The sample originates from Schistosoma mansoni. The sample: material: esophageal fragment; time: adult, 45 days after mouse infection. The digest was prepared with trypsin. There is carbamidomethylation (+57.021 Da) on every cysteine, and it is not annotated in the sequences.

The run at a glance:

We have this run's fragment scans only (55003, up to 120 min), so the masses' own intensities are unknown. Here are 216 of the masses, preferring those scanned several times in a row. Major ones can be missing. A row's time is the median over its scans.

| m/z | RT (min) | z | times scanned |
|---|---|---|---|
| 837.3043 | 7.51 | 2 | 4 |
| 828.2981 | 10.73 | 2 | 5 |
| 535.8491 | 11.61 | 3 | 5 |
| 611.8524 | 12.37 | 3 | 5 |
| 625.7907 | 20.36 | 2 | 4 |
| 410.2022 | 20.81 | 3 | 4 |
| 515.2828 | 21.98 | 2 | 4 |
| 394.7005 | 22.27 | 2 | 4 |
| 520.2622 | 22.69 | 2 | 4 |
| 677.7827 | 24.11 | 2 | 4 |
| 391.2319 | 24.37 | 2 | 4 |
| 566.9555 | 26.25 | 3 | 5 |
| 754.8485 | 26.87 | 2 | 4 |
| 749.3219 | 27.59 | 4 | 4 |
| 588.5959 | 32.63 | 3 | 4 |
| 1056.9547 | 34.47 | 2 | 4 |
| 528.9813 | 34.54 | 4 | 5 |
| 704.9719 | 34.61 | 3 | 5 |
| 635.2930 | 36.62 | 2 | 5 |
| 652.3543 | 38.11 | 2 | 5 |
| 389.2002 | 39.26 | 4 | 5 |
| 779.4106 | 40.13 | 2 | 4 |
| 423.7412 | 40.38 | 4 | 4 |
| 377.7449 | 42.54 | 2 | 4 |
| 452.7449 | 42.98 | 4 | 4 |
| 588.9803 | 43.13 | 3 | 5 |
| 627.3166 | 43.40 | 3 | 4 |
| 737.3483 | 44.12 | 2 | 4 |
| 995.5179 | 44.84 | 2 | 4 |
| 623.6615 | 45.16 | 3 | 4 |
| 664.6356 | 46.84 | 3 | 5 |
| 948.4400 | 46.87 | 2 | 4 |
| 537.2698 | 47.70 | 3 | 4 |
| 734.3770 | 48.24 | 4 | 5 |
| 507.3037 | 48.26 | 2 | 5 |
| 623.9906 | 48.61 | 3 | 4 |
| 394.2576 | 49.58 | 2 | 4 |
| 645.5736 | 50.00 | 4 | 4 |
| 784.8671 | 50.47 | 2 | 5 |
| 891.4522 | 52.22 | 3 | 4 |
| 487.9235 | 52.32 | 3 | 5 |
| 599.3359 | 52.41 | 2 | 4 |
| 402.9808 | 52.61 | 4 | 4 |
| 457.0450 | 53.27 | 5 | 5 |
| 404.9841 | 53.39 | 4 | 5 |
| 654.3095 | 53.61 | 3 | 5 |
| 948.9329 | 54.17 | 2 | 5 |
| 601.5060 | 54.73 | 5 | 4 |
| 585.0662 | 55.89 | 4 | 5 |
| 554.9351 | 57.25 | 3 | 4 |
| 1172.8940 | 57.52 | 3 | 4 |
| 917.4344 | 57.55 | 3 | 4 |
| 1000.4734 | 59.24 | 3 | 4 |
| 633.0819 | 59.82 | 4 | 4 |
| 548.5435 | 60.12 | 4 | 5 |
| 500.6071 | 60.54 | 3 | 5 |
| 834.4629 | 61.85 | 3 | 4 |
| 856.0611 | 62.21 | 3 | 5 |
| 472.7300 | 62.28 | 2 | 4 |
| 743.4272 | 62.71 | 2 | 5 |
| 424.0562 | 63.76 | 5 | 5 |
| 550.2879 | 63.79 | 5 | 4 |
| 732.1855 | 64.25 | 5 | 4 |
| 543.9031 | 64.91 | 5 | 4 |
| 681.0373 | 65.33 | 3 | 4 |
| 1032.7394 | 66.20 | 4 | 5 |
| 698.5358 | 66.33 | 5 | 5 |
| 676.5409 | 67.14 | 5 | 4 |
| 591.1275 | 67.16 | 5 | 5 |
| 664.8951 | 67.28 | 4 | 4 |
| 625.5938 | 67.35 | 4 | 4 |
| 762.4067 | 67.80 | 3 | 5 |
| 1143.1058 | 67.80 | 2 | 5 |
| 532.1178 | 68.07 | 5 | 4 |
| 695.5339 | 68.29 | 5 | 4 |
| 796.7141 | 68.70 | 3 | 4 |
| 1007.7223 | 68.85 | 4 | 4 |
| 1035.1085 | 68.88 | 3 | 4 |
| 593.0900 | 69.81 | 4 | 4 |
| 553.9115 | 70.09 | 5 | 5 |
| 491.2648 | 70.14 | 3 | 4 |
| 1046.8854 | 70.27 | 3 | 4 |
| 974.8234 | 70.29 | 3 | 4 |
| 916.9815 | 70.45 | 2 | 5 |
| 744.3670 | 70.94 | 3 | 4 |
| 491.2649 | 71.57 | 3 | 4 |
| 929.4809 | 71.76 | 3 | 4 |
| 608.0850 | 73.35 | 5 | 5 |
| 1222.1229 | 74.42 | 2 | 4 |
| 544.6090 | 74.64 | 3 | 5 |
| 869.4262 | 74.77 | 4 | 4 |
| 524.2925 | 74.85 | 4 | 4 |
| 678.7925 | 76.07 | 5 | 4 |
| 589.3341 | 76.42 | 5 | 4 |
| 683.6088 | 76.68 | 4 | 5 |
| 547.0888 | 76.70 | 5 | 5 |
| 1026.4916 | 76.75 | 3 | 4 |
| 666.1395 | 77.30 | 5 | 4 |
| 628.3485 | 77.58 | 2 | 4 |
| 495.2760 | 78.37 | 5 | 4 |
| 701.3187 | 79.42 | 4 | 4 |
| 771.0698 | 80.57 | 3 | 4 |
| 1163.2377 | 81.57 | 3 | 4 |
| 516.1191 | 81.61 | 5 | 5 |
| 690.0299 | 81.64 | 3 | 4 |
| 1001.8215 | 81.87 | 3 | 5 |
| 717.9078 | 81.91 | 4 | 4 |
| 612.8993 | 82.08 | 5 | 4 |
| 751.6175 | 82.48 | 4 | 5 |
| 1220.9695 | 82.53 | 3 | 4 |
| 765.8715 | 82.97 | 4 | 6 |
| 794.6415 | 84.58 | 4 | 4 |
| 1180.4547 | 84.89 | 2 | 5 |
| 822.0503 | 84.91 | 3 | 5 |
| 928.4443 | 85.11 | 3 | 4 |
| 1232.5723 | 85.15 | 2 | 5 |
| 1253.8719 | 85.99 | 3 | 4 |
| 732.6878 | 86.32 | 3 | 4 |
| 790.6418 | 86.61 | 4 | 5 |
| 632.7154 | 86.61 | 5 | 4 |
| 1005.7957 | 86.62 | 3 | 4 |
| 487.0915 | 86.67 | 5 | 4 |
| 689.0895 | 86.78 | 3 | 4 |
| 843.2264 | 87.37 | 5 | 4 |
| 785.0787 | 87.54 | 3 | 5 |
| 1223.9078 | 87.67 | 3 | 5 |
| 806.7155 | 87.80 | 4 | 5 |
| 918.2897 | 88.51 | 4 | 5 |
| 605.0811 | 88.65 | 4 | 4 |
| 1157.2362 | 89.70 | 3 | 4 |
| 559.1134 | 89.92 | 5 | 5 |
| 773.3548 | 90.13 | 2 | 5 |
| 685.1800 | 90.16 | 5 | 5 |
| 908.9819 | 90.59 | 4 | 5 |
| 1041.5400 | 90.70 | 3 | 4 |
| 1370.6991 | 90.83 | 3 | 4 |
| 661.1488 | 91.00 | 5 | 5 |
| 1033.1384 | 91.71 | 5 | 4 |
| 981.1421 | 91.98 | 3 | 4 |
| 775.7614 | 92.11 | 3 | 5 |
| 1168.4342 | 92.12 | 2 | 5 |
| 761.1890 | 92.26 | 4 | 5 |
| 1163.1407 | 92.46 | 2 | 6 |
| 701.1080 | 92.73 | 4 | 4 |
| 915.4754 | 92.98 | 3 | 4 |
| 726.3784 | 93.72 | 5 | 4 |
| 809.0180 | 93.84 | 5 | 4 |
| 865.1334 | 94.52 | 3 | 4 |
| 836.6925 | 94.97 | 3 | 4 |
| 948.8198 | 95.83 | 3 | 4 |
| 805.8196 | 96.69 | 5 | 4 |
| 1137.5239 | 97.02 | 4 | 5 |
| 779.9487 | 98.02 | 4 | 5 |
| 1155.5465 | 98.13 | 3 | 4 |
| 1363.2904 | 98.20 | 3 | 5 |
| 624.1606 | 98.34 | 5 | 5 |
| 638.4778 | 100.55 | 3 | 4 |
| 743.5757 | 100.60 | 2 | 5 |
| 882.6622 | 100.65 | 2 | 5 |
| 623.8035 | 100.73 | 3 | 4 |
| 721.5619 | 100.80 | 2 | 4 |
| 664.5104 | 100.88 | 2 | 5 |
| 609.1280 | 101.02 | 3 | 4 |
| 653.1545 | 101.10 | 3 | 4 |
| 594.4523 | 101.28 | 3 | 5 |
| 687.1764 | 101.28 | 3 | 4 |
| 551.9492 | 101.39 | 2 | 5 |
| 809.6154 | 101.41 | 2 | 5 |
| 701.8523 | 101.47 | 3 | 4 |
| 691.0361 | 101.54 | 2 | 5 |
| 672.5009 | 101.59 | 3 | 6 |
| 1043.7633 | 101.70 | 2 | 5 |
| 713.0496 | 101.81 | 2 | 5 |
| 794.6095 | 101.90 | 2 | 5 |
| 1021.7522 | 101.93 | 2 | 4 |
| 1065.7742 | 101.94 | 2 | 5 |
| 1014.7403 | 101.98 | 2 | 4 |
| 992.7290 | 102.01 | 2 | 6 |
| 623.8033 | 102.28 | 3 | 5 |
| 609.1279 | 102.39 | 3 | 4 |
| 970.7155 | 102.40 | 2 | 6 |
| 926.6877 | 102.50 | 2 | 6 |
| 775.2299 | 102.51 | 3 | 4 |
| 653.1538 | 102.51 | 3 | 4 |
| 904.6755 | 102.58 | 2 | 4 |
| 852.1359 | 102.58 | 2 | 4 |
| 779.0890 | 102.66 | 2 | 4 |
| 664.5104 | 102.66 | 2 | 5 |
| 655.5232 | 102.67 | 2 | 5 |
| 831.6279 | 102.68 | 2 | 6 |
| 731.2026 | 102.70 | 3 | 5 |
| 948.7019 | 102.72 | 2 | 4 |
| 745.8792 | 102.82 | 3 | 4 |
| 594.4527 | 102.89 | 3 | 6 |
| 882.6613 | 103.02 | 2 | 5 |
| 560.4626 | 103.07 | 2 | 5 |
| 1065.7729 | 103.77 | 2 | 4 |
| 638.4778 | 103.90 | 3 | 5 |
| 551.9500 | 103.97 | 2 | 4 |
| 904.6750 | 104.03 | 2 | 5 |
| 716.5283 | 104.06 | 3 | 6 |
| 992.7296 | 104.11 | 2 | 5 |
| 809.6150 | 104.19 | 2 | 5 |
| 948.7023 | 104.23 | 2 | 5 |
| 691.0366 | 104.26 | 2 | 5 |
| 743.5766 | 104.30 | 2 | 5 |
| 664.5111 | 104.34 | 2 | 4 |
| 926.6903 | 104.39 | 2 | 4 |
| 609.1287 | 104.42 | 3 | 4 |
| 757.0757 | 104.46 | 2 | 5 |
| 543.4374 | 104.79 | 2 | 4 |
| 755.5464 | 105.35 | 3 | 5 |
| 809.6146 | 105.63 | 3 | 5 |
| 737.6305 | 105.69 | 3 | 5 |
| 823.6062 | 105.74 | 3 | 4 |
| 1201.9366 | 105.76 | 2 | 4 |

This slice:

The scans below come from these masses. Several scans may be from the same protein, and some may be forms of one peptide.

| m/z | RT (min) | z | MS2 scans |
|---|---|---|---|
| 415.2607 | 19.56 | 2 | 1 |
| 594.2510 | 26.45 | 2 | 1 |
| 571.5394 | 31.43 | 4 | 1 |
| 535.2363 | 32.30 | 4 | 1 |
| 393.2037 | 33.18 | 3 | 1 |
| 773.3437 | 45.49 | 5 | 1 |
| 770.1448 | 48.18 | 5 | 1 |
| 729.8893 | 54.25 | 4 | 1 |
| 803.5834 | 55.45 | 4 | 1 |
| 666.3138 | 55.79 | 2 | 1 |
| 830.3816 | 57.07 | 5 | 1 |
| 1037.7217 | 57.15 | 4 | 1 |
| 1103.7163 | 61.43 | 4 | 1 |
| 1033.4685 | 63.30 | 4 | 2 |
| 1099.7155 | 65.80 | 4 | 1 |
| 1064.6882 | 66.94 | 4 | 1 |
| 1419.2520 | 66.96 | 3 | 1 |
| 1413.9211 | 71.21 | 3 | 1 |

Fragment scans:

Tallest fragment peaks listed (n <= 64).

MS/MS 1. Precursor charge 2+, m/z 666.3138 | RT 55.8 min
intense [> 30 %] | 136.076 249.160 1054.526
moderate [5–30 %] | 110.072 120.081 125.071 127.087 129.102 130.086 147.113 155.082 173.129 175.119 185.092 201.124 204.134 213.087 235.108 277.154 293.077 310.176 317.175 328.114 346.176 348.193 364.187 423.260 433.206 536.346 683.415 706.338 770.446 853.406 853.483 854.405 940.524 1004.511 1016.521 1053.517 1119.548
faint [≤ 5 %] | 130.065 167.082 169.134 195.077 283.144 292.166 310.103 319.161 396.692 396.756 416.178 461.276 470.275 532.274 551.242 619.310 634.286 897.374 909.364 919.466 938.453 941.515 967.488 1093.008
Match: DPDSM(ox)SFLLYK (prob. 99%)
Source protein: HATPase_c domain-containing protein (A0A5K4FAB9)
Fragment annotation: [(120.081, "imm F"), (129.102, "y1-H2O"), (130.086, "y1-NH3"), (136.076, "imm Y"), (147.113, "y1"), (185.092, "a2"), (195.077, "b2-H2O"), (213.087, "b2"), (235.108, "int(SF)"), (249.160, "int(LY-CO)"), (277.154, "int(LY)"), (292.166, "y2-H2O"), (310.103, "b3-H2O"), (310.176, "y2"), (328.114, "b3"), (348.193, "int(SFL)"), (423.260, "y3"), (461.276, "int(SFLL)"), (536.346, "y4"), (683.415, "y5"), (770.446, "y6"), (853.483, "y7-CH4SO"), (909.364, "b8"), (1004.511, "y8"), (1119.548, "y9")]

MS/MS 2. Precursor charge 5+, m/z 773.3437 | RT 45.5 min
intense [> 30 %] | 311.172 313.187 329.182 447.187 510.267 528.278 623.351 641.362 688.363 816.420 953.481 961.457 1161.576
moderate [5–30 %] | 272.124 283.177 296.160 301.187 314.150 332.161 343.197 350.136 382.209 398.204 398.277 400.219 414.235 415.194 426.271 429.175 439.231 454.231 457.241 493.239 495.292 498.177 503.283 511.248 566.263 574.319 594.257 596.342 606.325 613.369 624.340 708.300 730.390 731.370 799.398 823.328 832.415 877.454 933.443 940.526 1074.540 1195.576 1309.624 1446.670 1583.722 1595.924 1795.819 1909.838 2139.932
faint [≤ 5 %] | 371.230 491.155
Match: NTIQAIPSFDFNDNM(ox)NDNPDHHNNQHQNANELK (prob. 90%)
Source protein: HATPase_c domain-containing protein (A0A5K4FAB9)
Fragment annotation: [(301.187, "a3"), (311.172, "b3-H2O"), (313.187, "int(IQA)"), (314.150, "int(PSF-H2O)"), (329.182, "b3"), (332.161, "int(PSF)"), (343.197, "int(TIQ)"), (350.136, "int(SFD)"), (371.230, "y3-H2O"), (414.235, "int(TIQA)"), (426.271, "int(IQAI)"), (429.175, "int(NANE)"), (439.231, "b4-H2O"), (447.187, "int(PSFD)"), (457.241, "b4"), (491.155, "int(NDNM(ox))"), (503.283, "y4"), (510.267, "b5-H2O"), (511.248, "b5-NH3"), (528.278, "b5"), (574.319, "y5"), (594.257, "int(PSFDF)"), (613.369, "a6"), (623.351, "b6-H2O"), (624.340, "b6-NH3"), (641.362, "b6"), (688.363, "y6"), (708.300, "int(PSFDFN)"), (799.398, "y7-NH3"), (816.420, "y7"), (953.481, "y8"), (1195.576, "y10"), (1309.624, "y11"), (1446.670, "y12"), (1795.819, "y15")]
Likely also present: AEALSIETNAELER, 2+, precursor 773.39. Ions: b3 272.124, y6 731.370, y7 832.415, y8 961.457, y9 1074.540, y10 1161.576

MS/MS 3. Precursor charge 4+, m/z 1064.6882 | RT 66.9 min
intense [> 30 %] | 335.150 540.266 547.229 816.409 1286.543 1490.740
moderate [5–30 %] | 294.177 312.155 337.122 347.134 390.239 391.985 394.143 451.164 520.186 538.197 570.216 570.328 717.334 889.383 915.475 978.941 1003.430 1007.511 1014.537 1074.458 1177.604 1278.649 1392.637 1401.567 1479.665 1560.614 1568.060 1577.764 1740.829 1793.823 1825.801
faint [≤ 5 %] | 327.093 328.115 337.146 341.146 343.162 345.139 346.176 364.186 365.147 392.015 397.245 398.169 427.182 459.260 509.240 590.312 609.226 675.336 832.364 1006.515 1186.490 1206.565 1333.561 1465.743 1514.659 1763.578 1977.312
Match: TQDSDM(ox)DGLLNHVDEDDDNDGIPDVLDPDANGDGIPDCR (prob. 90%)
Source protein: HATPase_c domain-containing protein (A0A5K4FAB9)
Fragment annotation: [(312.155, "int(PDV)"), (328.115, "b3-NH3"), (335.150, "y2"), (343.162, "int(GDGI)"), (345.139, "b3"), (398.169, "int(PDAN)"), (540.266, "int(PDVLD)"), (547.229, "y4"), (570.216, "int(PDANGD)"), (717.334, "y6"), (832.364, "y7"), (889.383, "y8"), (1003.430, "y9"), (1074.458, "y10"), (1286.543, "y12"), (1401.567, "y13"), (1514.659, "y14"), (1825.801, "y17")]
Likely also present: LYIYSPDTYVVPELDGSAK, 2+, precursor 1065.53. Ions: b3 390.239, y6 590.312, y8 816.409, y9 915.475, y11 1177.604, y12 1278.649, y14 1490.740, y15 1577.764, y16 1740.829

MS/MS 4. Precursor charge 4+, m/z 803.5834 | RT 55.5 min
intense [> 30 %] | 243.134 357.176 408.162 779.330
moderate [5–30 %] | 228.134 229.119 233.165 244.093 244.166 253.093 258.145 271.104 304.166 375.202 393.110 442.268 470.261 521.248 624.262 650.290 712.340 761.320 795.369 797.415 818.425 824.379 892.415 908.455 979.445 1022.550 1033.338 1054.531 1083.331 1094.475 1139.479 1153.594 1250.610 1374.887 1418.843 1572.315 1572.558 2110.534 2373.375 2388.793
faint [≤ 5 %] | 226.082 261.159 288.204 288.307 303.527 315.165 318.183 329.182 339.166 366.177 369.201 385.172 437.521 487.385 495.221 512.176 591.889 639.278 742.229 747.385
Match: IENIFGVEDDDSGHDTEEDDSLEEIHDH (prob. 90%)
Source protein: HATPase_c domain-containing protein (A0A5K4FAB9)
Fragment annotation: [(226.082, "int(EN-H2O)"), (228.134, "int(NI)"), (229.119, "int(VE)"), (233.165, "int(IF-CO)"), (243.134, "b2"), (244.093, "int(EN)"), (253.093, "y2-H2O"), (261.159, "int(IF)"), (271.104, "y2"), (304.166, "int(FGV)"), (318.183, "int(IFG)"), (329.182, "a3"), (339.166, "b3-H2O"), (357.176, "b3"), (366.177, "int(IHD)"), (375.202, "int(NIF)"), (408.162, "y3"), (442.268, "a4"), (470.261, "b4"), (495.221, "int(EIHD)"), (521.248, "y4"), (650.290, "y5"), (761.320, "y6-H2O"), (779.330, "y6"), (892.415, "y7"), (979.445, "y8"), (1094.475, "y9")]

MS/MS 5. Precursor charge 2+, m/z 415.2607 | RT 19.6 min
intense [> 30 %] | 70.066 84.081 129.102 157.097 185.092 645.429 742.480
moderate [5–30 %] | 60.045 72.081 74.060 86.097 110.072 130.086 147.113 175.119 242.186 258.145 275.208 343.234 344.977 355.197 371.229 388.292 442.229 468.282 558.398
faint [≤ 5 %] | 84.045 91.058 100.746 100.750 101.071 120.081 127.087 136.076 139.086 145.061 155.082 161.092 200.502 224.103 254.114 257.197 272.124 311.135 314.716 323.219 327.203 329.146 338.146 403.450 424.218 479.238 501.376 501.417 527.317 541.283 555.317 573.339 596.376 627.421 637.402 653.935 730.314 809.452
Match: SPSGLIKK (prob. 99%)
Source protein: HATPase_c domain-containing protein (A0A5K4FAB9)
Fragment annotation: [(60.045, "a1"), (70.066, "imm P"), (84.081, "imm K-NH3"), (86.097, "imm L/I"), (129.102, "y1-H2O"), (130.086, "y1-NH3"), (145.061, "int(SG)"), (147.113, "y1"), (157.097, "a2"), (185.092, "b2"), (242.186, "int(IK)"), (254.114, "b3-H2O"), (257.197, "y2-H2O"), (258.145, "int(SGL)"), (272.124, "b3"), (275.208, "y2"), (311.135, "b4-H2O"), (323.219, "y6²⁺"), (329.146, "b4"), (355.197, "int(PSGL)"), (371.229, "int(SGLI)"), (388.292, "y3"), (424.218, "b5-H2O"), (442.229, "b5"), (468.282, "int(PSGLI)"), (501.376, "y4"), (527.317, "a6"), (555.317, "b6"), (558.398, "y5"), (596.376, "int(PSGLIK)"), (627.421, "y6-H2O"), (645.429, "y6"), (742.480, "y7")]

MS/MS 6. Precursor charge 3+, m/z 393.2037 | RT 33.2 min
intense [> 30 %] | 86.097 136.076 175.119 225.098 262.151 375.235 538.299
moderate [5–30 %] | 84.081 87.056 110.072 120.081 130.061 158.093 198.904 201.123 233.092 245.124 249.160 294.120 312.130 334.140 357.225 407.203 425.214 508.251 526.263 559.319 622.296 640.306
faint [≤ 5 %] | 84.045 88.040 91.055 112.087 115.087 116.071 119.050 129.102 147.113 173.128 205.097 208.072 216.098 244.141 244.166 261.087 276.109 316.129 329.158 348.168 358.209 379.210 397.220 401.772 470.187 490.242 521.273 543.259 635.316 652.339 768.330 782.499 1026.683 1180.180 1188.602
Match: SHSITNYLSR (prob. 99%)
Source protein: HATPase_c domain-containing protein (A0A5K4FAB9)
Fragment annotation: [(86.097, "imm L/I"), (87.056, "imm N"), (110.072, "imm H"), (112.087, "imm R-NH3"), (136.076, "imm Y"), (158.093, "y1-NH3"), (173.128, "int(SI-CO)"), (175.119, "y1"), (201.123, "int(SI)"), (216.098, "int(TN)"), (225.098, "b2"), (244.141, "y2-H2O"), (245.124, "y2-NH3"), (262.151, "y2"), (294.120, "b3-H2O"), (312.130, "b3"), (357.225, "y3-H2O"), (358.209, "y3-NH3"), (375.235, "y3"), (397.220, "a4"), (407.203, "b4-H2O"), (425.214, "b4"), (508.251, "b5-H2O"), (521.273, "y4-NH3"), (526.263, "b5"), (538.299, "y4"), (622.296, "b6-H2O"), (635.316, "y5-NH3"), (640.306, "b6"), (652.339, "y5")]

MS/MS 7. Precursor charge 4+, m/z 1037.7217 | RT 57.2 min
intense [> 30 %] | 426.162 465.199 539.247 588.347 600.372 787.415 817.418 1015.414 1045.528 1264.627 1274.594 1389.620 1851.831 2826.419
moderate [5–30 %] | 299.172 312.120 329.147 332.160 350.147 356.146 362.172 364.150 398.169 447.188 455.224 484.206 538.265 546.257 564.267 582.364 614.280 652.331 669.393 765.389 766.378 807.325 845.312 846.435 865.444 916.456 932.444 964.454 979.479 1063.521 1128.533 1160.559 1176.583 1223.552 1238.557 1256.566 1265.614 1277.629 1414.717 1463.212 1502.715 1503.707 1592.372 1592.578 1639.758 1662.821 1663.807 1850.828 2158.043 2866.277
Match: QEANLLNVDLGDPNDKDCDGIPDHIDNDLDNDGKIDR (prob. 90%)
Source protein: HATPase_c domain-containing protein (A0A5K4FAB9)
Fragment annotation: [(299.172, "int(ANL)"), (312.120, "b3-NH3"), (329.147, "b3"), (350.147, "int(PDH)"), (426.162, "b4-NH3"), (455.224, "int(PNDK)"), (538.265, "b5-H2O"), (539.247, "b5-NH3"), (588.347, "y5"), (652.331, "b6-NH3"), (765.389, "b7-H2O"), (766.378, "b7-NH3"), (817.418, "y7"), (865.444, "b8-NH3"), (932.444, "y8"), (979.479, "b9-H2O"), (1045.528, "y9"), (1160.559, "y10"), (1256.566, "y11-H2O"), (1264.627, "b12-H2O"), (1265.614, "b12-NH3"), (1274.594, "y11"), (1389.620, "y12"), (1502.715, "y13"), (1639.758, "y14"), (1851.831, "y16"), (2866.277, "y25")]

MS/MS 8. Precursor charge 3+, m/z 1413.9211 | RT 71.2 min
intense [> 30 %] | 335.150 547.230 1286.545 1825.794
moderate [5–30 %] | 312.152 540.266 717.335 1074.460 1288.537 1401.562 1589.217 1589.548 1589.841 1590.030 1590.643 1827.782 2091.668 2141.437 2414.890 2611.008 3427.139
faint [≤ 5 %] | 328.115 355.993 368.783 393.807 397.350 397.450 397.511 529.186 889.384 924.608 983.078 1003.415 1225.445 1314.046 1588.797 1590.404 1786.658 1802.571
Against scan 3, this peptide measures about 15.98 Da lighter. Shared peaks include that scan's y4, y6, y8, y9, y10, y12, y13 and y17.
Match: TQDSDMDGLLNHVDEDDDNDGIPDVLDPDANGDGIPDCR (prob. 60%)
Source protein: HATPase_c domain-containing protein (A0A5K4FAB9), if the peptide is right
Fragment annotation: [(328.115, "b3-NH3"), (335.150, "y2"), (529.186, "b5-H2O"), (540.266, "int(PDVLD)"), (547.230, "y4"), (717.335, "y6"), (889.384, "y8"), (1003.415, "y9"), (1074.460, "y10"), (1286.545, "y12"), (1401.562, "y13"), (1825.794, "y17")]

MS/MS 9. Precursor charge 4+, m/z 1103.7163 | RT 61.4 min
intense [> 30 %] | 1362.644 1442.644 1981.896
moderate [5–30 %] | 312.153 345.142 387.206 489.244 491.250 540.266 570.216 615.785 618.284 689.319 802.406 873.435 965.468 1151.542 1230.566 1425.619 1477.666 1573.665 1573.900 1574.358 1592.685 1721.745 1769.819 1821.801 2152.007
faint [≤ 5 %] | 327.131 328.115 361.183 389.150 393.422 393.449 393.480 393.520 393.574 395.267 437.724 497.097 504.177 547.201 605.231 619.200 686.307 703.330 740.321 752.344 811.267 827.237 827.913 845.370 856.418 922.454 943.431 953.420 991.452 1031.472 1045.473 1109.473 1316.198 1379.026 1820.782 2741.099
Relative to scan 3, this peptide measures about 156.11 Da heavier. The peaks in common include that scan's b3. Moved by the same mass: that scan's y2 to 491.250 (y3 here), y4 to 703.330 (y5 here), y6 to 873.435 (y7 here), y8 to 1045.473 (y9 here), y10 to 1230.566 (y11 here).
Match: TQDSDM(ox)DGLLNHVDEDDDNDGIPDVLDPDANGDGIPDCRR (prob. 90%)
Source protein: HATPase_c domain-containing protein (A0A5K4FAB9)
Fragment annotation: [(312.153, "int(PDV)"), (327.131, "b3-H2O"), (328.115, "b3-NH3"), (345.142, "b3"), (491.250, "y3"), (540.266, "int(PDVLD)"), (547.201, "b5"), (570.216, "int(PDANGD)"), (615.785, "y11²⁺"), (686.307, "y5-NH3"), (703.330, "y5"), (856.418, "y7-NH3"), (873.435, "y7"), (991.452, "y18²⁺"), (1045.473, "y9"), (1230.566, "y11"), (1769.819, "y16"), (1981.896, "y18"), (2152.007, "y20")]
Likely also present: ILCVEDDPNWYLAEQEGR, 2+, precursor 1104.01. Ions: y3 361.183, b3 387.206, y4 489.244, y5 618.284, y6 689.319, y7 802.406, b7 845.370, y8 965.468, y9 1151.542, y11 1362.644, y12 1477.666, y14 1721.745

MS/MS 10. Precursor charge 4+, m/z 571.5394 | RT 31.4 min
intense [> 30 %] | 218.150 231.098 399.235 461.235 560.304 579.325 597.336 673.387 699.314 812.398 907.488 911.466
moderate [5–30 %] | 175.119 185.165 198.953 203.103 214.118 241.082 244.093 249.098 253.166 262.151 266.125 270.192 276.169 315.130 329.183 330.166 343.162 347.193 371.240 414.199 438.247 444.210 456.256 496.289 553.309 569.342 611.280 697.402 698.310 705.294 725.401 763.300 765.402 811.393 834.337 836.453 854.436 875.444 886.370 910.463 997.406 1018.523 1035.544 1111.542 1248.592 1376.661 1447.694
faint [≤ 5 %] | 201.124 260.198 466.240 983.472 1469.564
Match: IREPTQEEQHQAYIVNEAK (prob. 99%)
Source protein: HATPase_c domain-containing protein (A0A5K4FAB9)
Fragment annotation: [(201.124, "y2-NH3"), (214.118, "int(VN)"), (218.150, "y2"), (244.093, "int(NE)"), (253.166, "b2-NH3"), (266.125, "int(QH)"), (270.192, "b2"), (315.130, "int(NEA)"), (329.183, "y3-H2O"), (330.166, "y3-NH3"), (343.162, "int(VNE)"), (347.193, "y3"), (371.240, "a3"), (399.235, "b3"), (414.199, "int(VNEA)"), (444.210, "y4-NH3"), (461.235, "y4"), (496.289, "b4"), (560.304, "y5"), (569.342, "a5"), (579.325, "b5-H2O"), (597.336, "b5"), (673.387, "y6"), (697.402, "a6"), (725.401, "b6"), (836.453, "y7"), (854.436, "b7"), (907.488, "y8"), (983.472, "b8"), (1018.523, "y9-NH3"), (1035.544, "y9"), (1111.542, "b9"), (1248.592, "b10"), (1376.661, "b11"), (1447.694, "b12")]

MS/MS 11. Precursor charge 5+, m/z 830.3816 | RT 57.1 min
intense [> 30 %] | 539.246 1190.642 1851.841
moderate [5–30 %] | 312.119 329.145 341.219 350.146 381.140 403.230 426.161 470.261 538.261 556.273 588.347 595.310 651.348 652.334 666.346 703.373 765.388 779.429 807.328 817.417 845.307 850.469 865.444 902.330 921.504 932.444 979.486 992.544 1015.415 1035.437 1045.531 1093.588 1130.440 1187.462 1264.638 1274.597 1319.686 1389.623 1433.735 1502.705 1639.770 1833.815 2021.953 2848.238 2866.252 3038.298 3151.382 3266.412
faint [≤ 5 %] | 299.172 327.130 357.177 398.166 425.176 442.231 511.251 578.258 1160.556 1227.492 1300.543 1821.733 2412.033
The same neutral mass as scan 7, in a different charge state and at about the same time. Shared peaks include scan 7's y8, y9, y10, y11, y12, y13, y14 and y25.
Match: QEANLLNVDLGDPNDKDCDGIPDHIDNDLDNDGKIDR (prob. 99%)
Source protein: HATPase_c domain-containing protein (A0A5K4FAB9)
Fragment annotation: [(299.172, "int(ANL)"), (312.119, "b3-NH3"), (327.130, "int(DPN)"), (329.145, "b3"), (341.219, "int(NLL)"), (350.146, "int(PDH)"), (403.230, "y3"), (425.176, "b4-H2O"), (426.161, "b4-NH3"), (442.231, "int(LNVD)"), (538.261, "b5-H2O"), (539.246, "b5-NH3"), (556.273, "b5"), (578.258, "int(PDHID)"), (588.347, "y5"), (651.348, "b6-H2O"), (652.334, "b6-NH3"), (703.373, "y6"), (765.388, "b7-H2O"), (817.417, "y7"), (865.444, "b8-NH3"), (932.444, "y8"), (979.486, "b9-H2O"), (1045.531, "y9"), (1160.556, "y10"), (1274.597, "y11"), (1389.623, "y12"), (1502.705, "y13"), (1639.770, "y14"), (2021.953, "y18"), (2412.033, "y21"), (2848.238, "y25-H2O"), (2866.252, "y25"), (3038.298, "y27"), (3151.382, "y28"), (3266.412, "y29")]

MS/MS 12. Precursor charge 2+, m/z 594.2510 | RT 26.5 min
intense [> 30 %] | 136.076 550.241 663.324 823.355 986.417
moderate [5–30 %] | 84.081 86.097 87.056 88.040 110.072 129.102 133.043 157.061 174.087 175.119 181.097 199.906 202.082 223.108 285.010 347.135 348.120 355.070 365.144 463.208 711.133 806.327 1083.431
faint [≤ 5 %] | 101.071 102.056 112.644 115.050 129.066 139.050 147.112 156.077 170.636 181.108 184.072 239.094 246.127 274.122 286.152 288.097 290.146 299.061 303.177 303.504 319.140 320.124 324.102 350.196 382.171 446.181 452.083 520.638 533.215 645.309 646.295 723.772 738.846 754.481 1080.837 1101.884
Match: NSYCLSCQR (prob. 99%)
Source protein: Smp_201440 (G4VBL2)
Fragment annotation: [(86.097, "imm L/I"), (87.056, "a1"), (101.071, "imm Q"), (133.043, "imm C(cam)"), (136.076, "imm Y"), (174.087, "a2"), (175.119, "y1"), (184.072, "b2-H2O"), (202.082, "b2"), (246.127, "int(CL-CO)"), (274.122, "int(CL)"), (286.152, "y2-NH3"), (303.177, "y2"), (324.102, "int(YC)"), (347.135, "b3-H2O"), (348.120, "b3-NH3"), (365.144, "b3"), (446.181, "y3-NH3"), (463.208, "y3"), (533.215, "y4-NH3"), (550.241, "y4"), (645.309, "y5-H2O"), (646.295, "y5-NH3"), (663.324, "y5"), (806.327, "y6-NH3"), (823.355, "y6"), (986.417, "y7")]

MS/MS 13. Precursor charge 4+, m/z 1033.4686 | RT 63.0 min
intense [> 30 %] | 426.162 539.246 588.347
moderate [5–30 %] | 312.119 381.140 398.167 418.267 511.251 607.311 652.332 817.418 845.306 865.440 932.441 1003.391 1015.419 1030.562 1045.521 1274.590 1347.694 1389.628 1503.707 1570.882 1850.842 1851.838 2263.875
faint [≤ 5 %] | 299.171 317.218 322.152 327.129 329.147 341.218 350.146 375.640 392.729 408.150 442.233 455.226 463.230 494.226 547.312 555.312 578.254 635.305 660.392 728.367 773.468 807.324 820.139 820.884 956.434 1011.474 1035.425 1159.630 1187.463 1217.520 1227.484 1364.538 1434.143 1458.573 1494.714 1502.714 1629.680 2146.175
Compared with scan 7, the neutral mass is about 17.01 Da lighter. The peaks in common include scan 7's y5, y7, y8, y9, y11, y12, y13 and y16.
Match: (pyro)-QEANLLNVDLGDPNDKDCDGIPDHIDNDLDNDGKIDR (prob. 90%)
Source protein: HATPase_c domain-containing protein (A0A5K4FAB9)
Fragment annotation: [(299.171, "int(ANL)"), (312.119, "b3"), (327.129, "int(DPN)"), (329.147, "int(NVD)"), (341.218, "int(NLL)"), (350.146, "int(PDH)"), (398.167, "a4"), (408.150, "b4-H2O"), (426.162, "b4"), (442.233, "int(LNVD)"), (455.226, "int(PNDK)"), (463.230, "int(IPDH)"), (511.251, "a5"), (539.246, "b5"), (578.254, "int(PDHID)"), (588.347, "y5"), (635.305, "b6-NH3"), (652.332, "b6"), (817.418, "y7"), (865.440, "b8"), (932.441, "y8"), (1011.474, "y18²⁺"), (1045.521, "y9"), (1274.590, "y11"), (1389.628, "y12"), (1502.714, "y13"), (1503.707, "y13+i"), (1851.838, "y16")]

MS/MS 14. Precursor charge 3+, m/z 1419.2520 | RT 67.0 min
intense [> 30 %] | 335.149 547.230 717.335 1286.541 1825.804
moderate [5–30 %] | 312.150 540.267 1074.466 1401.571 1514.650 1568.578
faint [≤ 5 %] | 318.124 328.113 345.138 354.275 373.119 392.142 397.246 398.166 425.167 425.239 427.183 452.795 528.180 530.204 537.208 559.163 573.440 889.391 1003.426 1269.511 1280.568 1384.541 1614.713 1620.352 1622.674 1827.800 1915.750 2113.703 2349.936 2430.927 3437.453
The same neutral mass as scan 3, in a different charge state and at about the same time. The peaks in common include scan 3's y6, y8, y9, y10, y12, y13, y14 and y17.
Match: TQDSDM(ox)DGLLNHVDEDDDNDGIPDVLDPDANGDGIPDCR (prob. 90%)
Source protein: HATPase_c domain-containing protein (A0A5K4FAB9)
Fragment annotation: [(318.124, "y2-NH3"), (328.113, "b3-NH3"), (335.149, "y2"), (345.138, "b3"), (373.119, "int(PDC)"), (398.166, "int(PDAN)"), (425.239, "int(IPDV)"), (530.204, "y4-NH3"), (540.267, "int(PDVLD)"), (547.230, "y4"), (717.335, "y6"), (889.391, "y8"), (1003.426, "y9"), (1074.466, "y10"), (1269.511, "y12-NH3"), (1286.541, "y12"), (1384.541, "y13-NH3"), (1401.571, "y13"), (1514.650, "y14"), (1825.804, "y17"), (2430.927, "b22")]

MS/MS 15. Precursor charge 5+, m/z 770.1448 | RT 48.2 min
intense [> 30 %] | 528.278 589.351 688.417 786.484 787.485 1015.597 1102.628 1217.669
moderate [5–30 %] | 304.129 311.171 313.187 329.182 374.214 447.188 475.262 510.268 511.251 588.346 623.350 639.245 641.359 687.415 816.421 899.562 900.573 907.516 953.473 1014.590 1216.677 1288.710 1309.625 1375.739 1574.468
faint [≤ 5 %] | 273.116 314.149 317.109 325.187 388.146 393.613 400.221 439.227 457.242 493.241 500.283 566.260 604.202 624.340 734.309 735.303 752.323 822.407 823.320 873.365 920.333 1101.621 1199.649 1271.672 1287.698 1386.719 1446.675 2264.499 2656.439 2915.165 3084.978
Relative to scan 2, the neutral mass is about 15.99 Da lighter. The peaks in common include that scan's b3, b4, b5, b6, y7, y8, y11 and y12.
Match: NTIQAIPSFDFNDNMNDNPDHHNNQHQNANELK (prob. 90%)
Source protein: HATPase_c domain-containing protein (A0A5K4FAB9)
Fragment annotation: [(311.171, "b3-H2O"), (329.182, "b3"), (439.227, "b4-H2O"), (457.242, "b4"), (500.283, "a5"), (510.268, "b5-H2O"), (511.251, "b5-NH3"), (528.278, "b5"), (623.350, "b6-H2O"), (624.340, "b6-NH3"), (641.359, "b6"), (816.421, "y7"), (953.473, "y8"), (1309.625, "y11"), (1446.675, "y12")]
Likely also present: YSANSDIVVITAGAR, 2+, precursor 768.90. Ions: y4 374.214, y5 475.262, y6 588.346, y7 687.415, y8 786.484, y9 899.562, y10 1014.590, y11 1101.621

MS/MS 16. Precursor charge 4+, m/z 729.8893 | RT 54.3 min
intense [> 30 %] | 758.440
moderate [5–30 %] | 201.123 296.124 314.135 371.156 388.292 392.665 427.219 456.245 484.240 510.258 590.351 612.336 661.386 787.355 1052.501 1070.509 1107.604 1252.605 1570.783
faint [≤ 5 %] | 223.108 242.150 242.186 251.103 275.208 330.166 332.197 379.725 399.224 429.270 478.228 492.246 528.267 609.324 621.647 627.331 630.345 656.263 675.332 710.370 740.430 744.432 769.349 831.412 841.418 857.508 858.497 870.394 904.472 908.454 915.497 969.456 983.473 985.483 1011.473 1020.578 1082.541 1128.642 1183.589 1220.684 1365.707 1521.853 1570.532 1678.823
Match: SIPSELTVTTNDHSTLISYVPASDIKK (prob. 90%)
Source protein: Translation initiation factor eIF2B subunit gamma (A0A3Q0KV47)
Fragment annotation: [(201.123, "b2"), (223.108, "int(SY-CO)"), (242.186, "int(IK)"), (251.103, "int(SY)"), (275.208, "y2"), (296.124, "int(PSE-H2O)"), (314.135, "int(PSE)"), (330.166, "int(SEL)"), (371.156, "int(PASD)"), (379.725, "y7²⁺"), (388.292, "y3"), (427.219, "int(IPSE)"), (484.240, "int(PASDI)"), (528.267, "int(PSELT)"), (590.351, "y5"), (609.324, "b6-H2O"), (612.336, "int(PASDIK)"), (627.331, "b6"), (661.386, "y6"), (710.370, "b7-H2O"), (740.430, "y7-H2O"), (758.440, "y7"), (857.508, "y8"), (1020.578, "y9"), (1107.604, "y10"), (1220.684, "y11"), (1521.853, "y14"), (1678.823, "b16-H2O")]

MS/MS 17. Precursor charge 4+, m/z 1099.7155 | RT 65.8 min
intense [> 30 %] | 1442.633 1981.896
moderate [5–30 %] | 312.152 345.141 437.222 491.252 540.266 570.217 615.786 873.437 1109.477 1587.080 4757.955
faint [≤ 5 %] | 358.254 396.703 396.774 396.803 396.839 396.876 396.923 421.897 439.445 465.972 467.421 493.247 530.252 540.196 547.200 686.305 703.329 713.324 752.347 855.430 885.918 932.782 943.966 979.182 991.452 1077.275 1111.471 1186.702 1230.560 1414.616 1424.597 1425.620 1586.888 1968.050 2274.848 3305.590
Compared with scan 9, the neutral mass is about 16.00 Da lighter. Recurring here: scan 9's b5, y3, y5, y7, y11, y11²⁺, y18 and y18²⁺.
Match: TQDSDMDGLLNHVDEDDDNDGIPDVLDPDANGDGIPDCRR (prob. 60%)
Source protein: HATPase_c domain-containing protein (A0A5K4FAB9), if the peptide is right
Fragment annotation: [(345.141, "b3"), (437.222, "y7²⁺"), (491.252, "y3"), (540.266, "int(PDVLD)"), (547.200, "b5"), (570.217, "int(PDANGD)"), (615.786, "y11²⁺"), (686.305, "y5-NH3"), (703.329, "y5"), (855.430, "y7-H2O"), (873.437, "y7"), (991.452, "y18²⁺"), (1230.560, "y11"), (1425.620, "y13-NH3"), (1442.633, "y13"), (1981.896, "y18")]

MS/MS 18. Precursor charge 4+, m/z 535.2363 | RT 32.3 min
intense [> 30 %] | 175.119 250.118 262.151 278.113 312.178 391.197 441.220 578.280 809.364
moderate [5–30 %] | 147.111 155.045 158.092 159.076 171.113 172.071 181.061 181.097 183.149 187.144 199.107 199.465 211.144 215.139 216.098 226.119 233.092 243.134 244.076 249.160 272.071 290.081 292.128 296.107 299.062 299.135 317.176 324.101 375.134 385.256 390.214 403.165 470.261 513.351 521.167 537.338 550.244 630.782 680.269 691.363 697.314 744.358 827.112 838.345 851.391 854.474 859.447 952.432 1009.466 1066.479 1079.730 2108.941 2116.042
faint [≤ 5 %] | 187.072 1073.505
Match: NYIECYQTGGTCIHEHR (prob. 99%)
Source protein: Translation initiation factor eIF2B subunit gamma (A0A3Q0KV47)
Fragment annotation: [(158.092, "y1-NH3"), (159.076, "int(TG)"), (175.119, "y1"), (215.139, "int(IE-CO)"), (216.098, "int(TGG)"), (243.134, "int(IE)"), (250.118, "a2"), (272.071, "int(EC-H2O)"), (278.113, "b2"), (290.081, "int(EC)"), (292.128, "int(YQ)"), (296.107, "int(CY-CO)"), (312.178, "y2"), (324.101, "int(CY)"), (391.197, "b3"), (403.165, "int(IEC)"), (441.220, "y3"), (578.280, "y4"), (680.269, "b5"), (691.363, "y5"), (851.391, "y6"), (952.432, "y7"), (1009.466, "y8"), (1066.479, "y9")]

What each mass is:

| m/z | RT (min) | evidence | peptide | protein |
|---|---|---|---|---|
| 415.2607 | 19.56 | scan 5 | SPSGLIKK | HATPase_c domain-containing protein (A0A5K4FAB9) |
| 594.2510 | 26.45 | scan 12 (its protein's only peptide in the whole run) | NSYCLSCQR | Smp_201440 (G4VBL2) (rests on one peptide) |
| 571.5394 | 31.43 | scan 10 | IREPTQEEQHQAYIVNEAK | HATPase_c domain-containing protein (A0A5K4FAB9) |
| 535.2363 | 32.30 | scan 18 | NYIECYQTGGTCIHEHR | Translation initiation factor eIF2B subunit gamma (A0A3Q0KV47) |
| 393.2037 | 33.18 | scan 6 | SHSITNYLSR | HATPase_c domain-containing protein (A0A5K4FAB9) |
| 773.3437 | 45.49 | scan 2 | NTIQAIPSFDFNDNM(ox)NDNPDHHNNQHQNANELK | HATPase_c domain-containing protein (A0A5K4FAB9) |
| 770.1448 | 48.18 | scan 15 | NTIQAIPSFDFNDNMNDNPDHHNNQHQNANELK | HATPase_c domain-containing protein (A0A5K4FAB9) |
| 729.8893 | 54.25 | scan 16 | SIPSELTVTTNDHSTLISYVPASDIKK | Translation initiation factor eIF2B subunit gamma (A0A3Q0KV47) |
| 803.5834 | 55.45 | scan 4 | IENIFGVEDDDSGHDTEEDDSLEEIHDH | HATPase_c domain-containing protein (A0A5K4FAB9) |
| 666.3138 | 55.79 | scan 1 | DPDSM(ox)SFLLYK | HATPase_c domain-containing protein (A0A5K4FAB9) |
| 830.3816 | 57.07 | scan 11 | QEANLLNVDLGDPNDKDCDGIPDHIDNDLDNDGKIDR | HATPase_c domain-containing protein (A0A5K4FAB9) |
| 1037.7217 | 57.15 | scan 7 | QEANLLNVDLGDPNDKDCDGIPDHIDNDLDNDGKIDR | HATPase_c domain-containing protein (A0A5K4FAB9) |
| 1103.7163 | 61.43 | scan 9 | TQDSDM(ox)DGLLNHVDEDDDNDGIPDVLDPDANGDGIPDCRR | HATPase_c domain-containing protein (A0A5K4FAB9) |
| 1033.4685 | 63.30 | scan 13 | (pyro)-QEANLLNVDLGDPNDKDCDGIPDHIDNDLDNDGKIDR | HATPase_c domain-containing protein (A0A5K4FAB9) |
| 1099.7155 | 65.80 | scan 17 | TQDSDMDGLLNHVDEDDDNDGIPDVLDPDANGDGIPDCRR (uncertain) | HATPase_c domain-containing protein (A0A5K4FAB9), if the peptide is right |
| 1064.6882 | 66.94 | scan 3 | TQDSDM(ox)DGLLNHVDEDDDNDGIPDVLDPDANGDGIPDCR | HATPase_c domain-containing protein (A0A5K4FAB9) |
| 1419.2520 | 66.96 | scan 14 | TQDSDM(ox)DGLLNHVDEDDDNDGIPDVLDPDANGDGIPDCR | HATPase_c domain-containing protein (A0A5K4FAB9) |
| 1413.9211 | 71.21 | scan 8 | TQDSDMDGLLNHVDEDDDNDGIPDVLDPDANGDGIPDCR (uncertain) | HATPase_c domain-containing protein (A0A5K4FAB9), if the peptide is right |

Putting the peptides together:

- Scans 1, 2, 3, 4, 5, 6, 7, 9, 10, 11, 13, 14 and 15: 9 peptides of HATPase_c domain-containing protein (A0A5K4FAB9). These scans cover residues 1794-1804, 1819-1895, 1906-1913, 1917-1935, 1952-1984, 2222-2231 and 2573-2600 of its 2600 residues. Scans 8 and 17 may belong here too.
- Scans 16 and 18: 2 peptides of Translation initiation factor eIF2B subunit gamma (A0A3Q0KV47). These scans cover residues 150-176 and 256-272 of its 408 residues.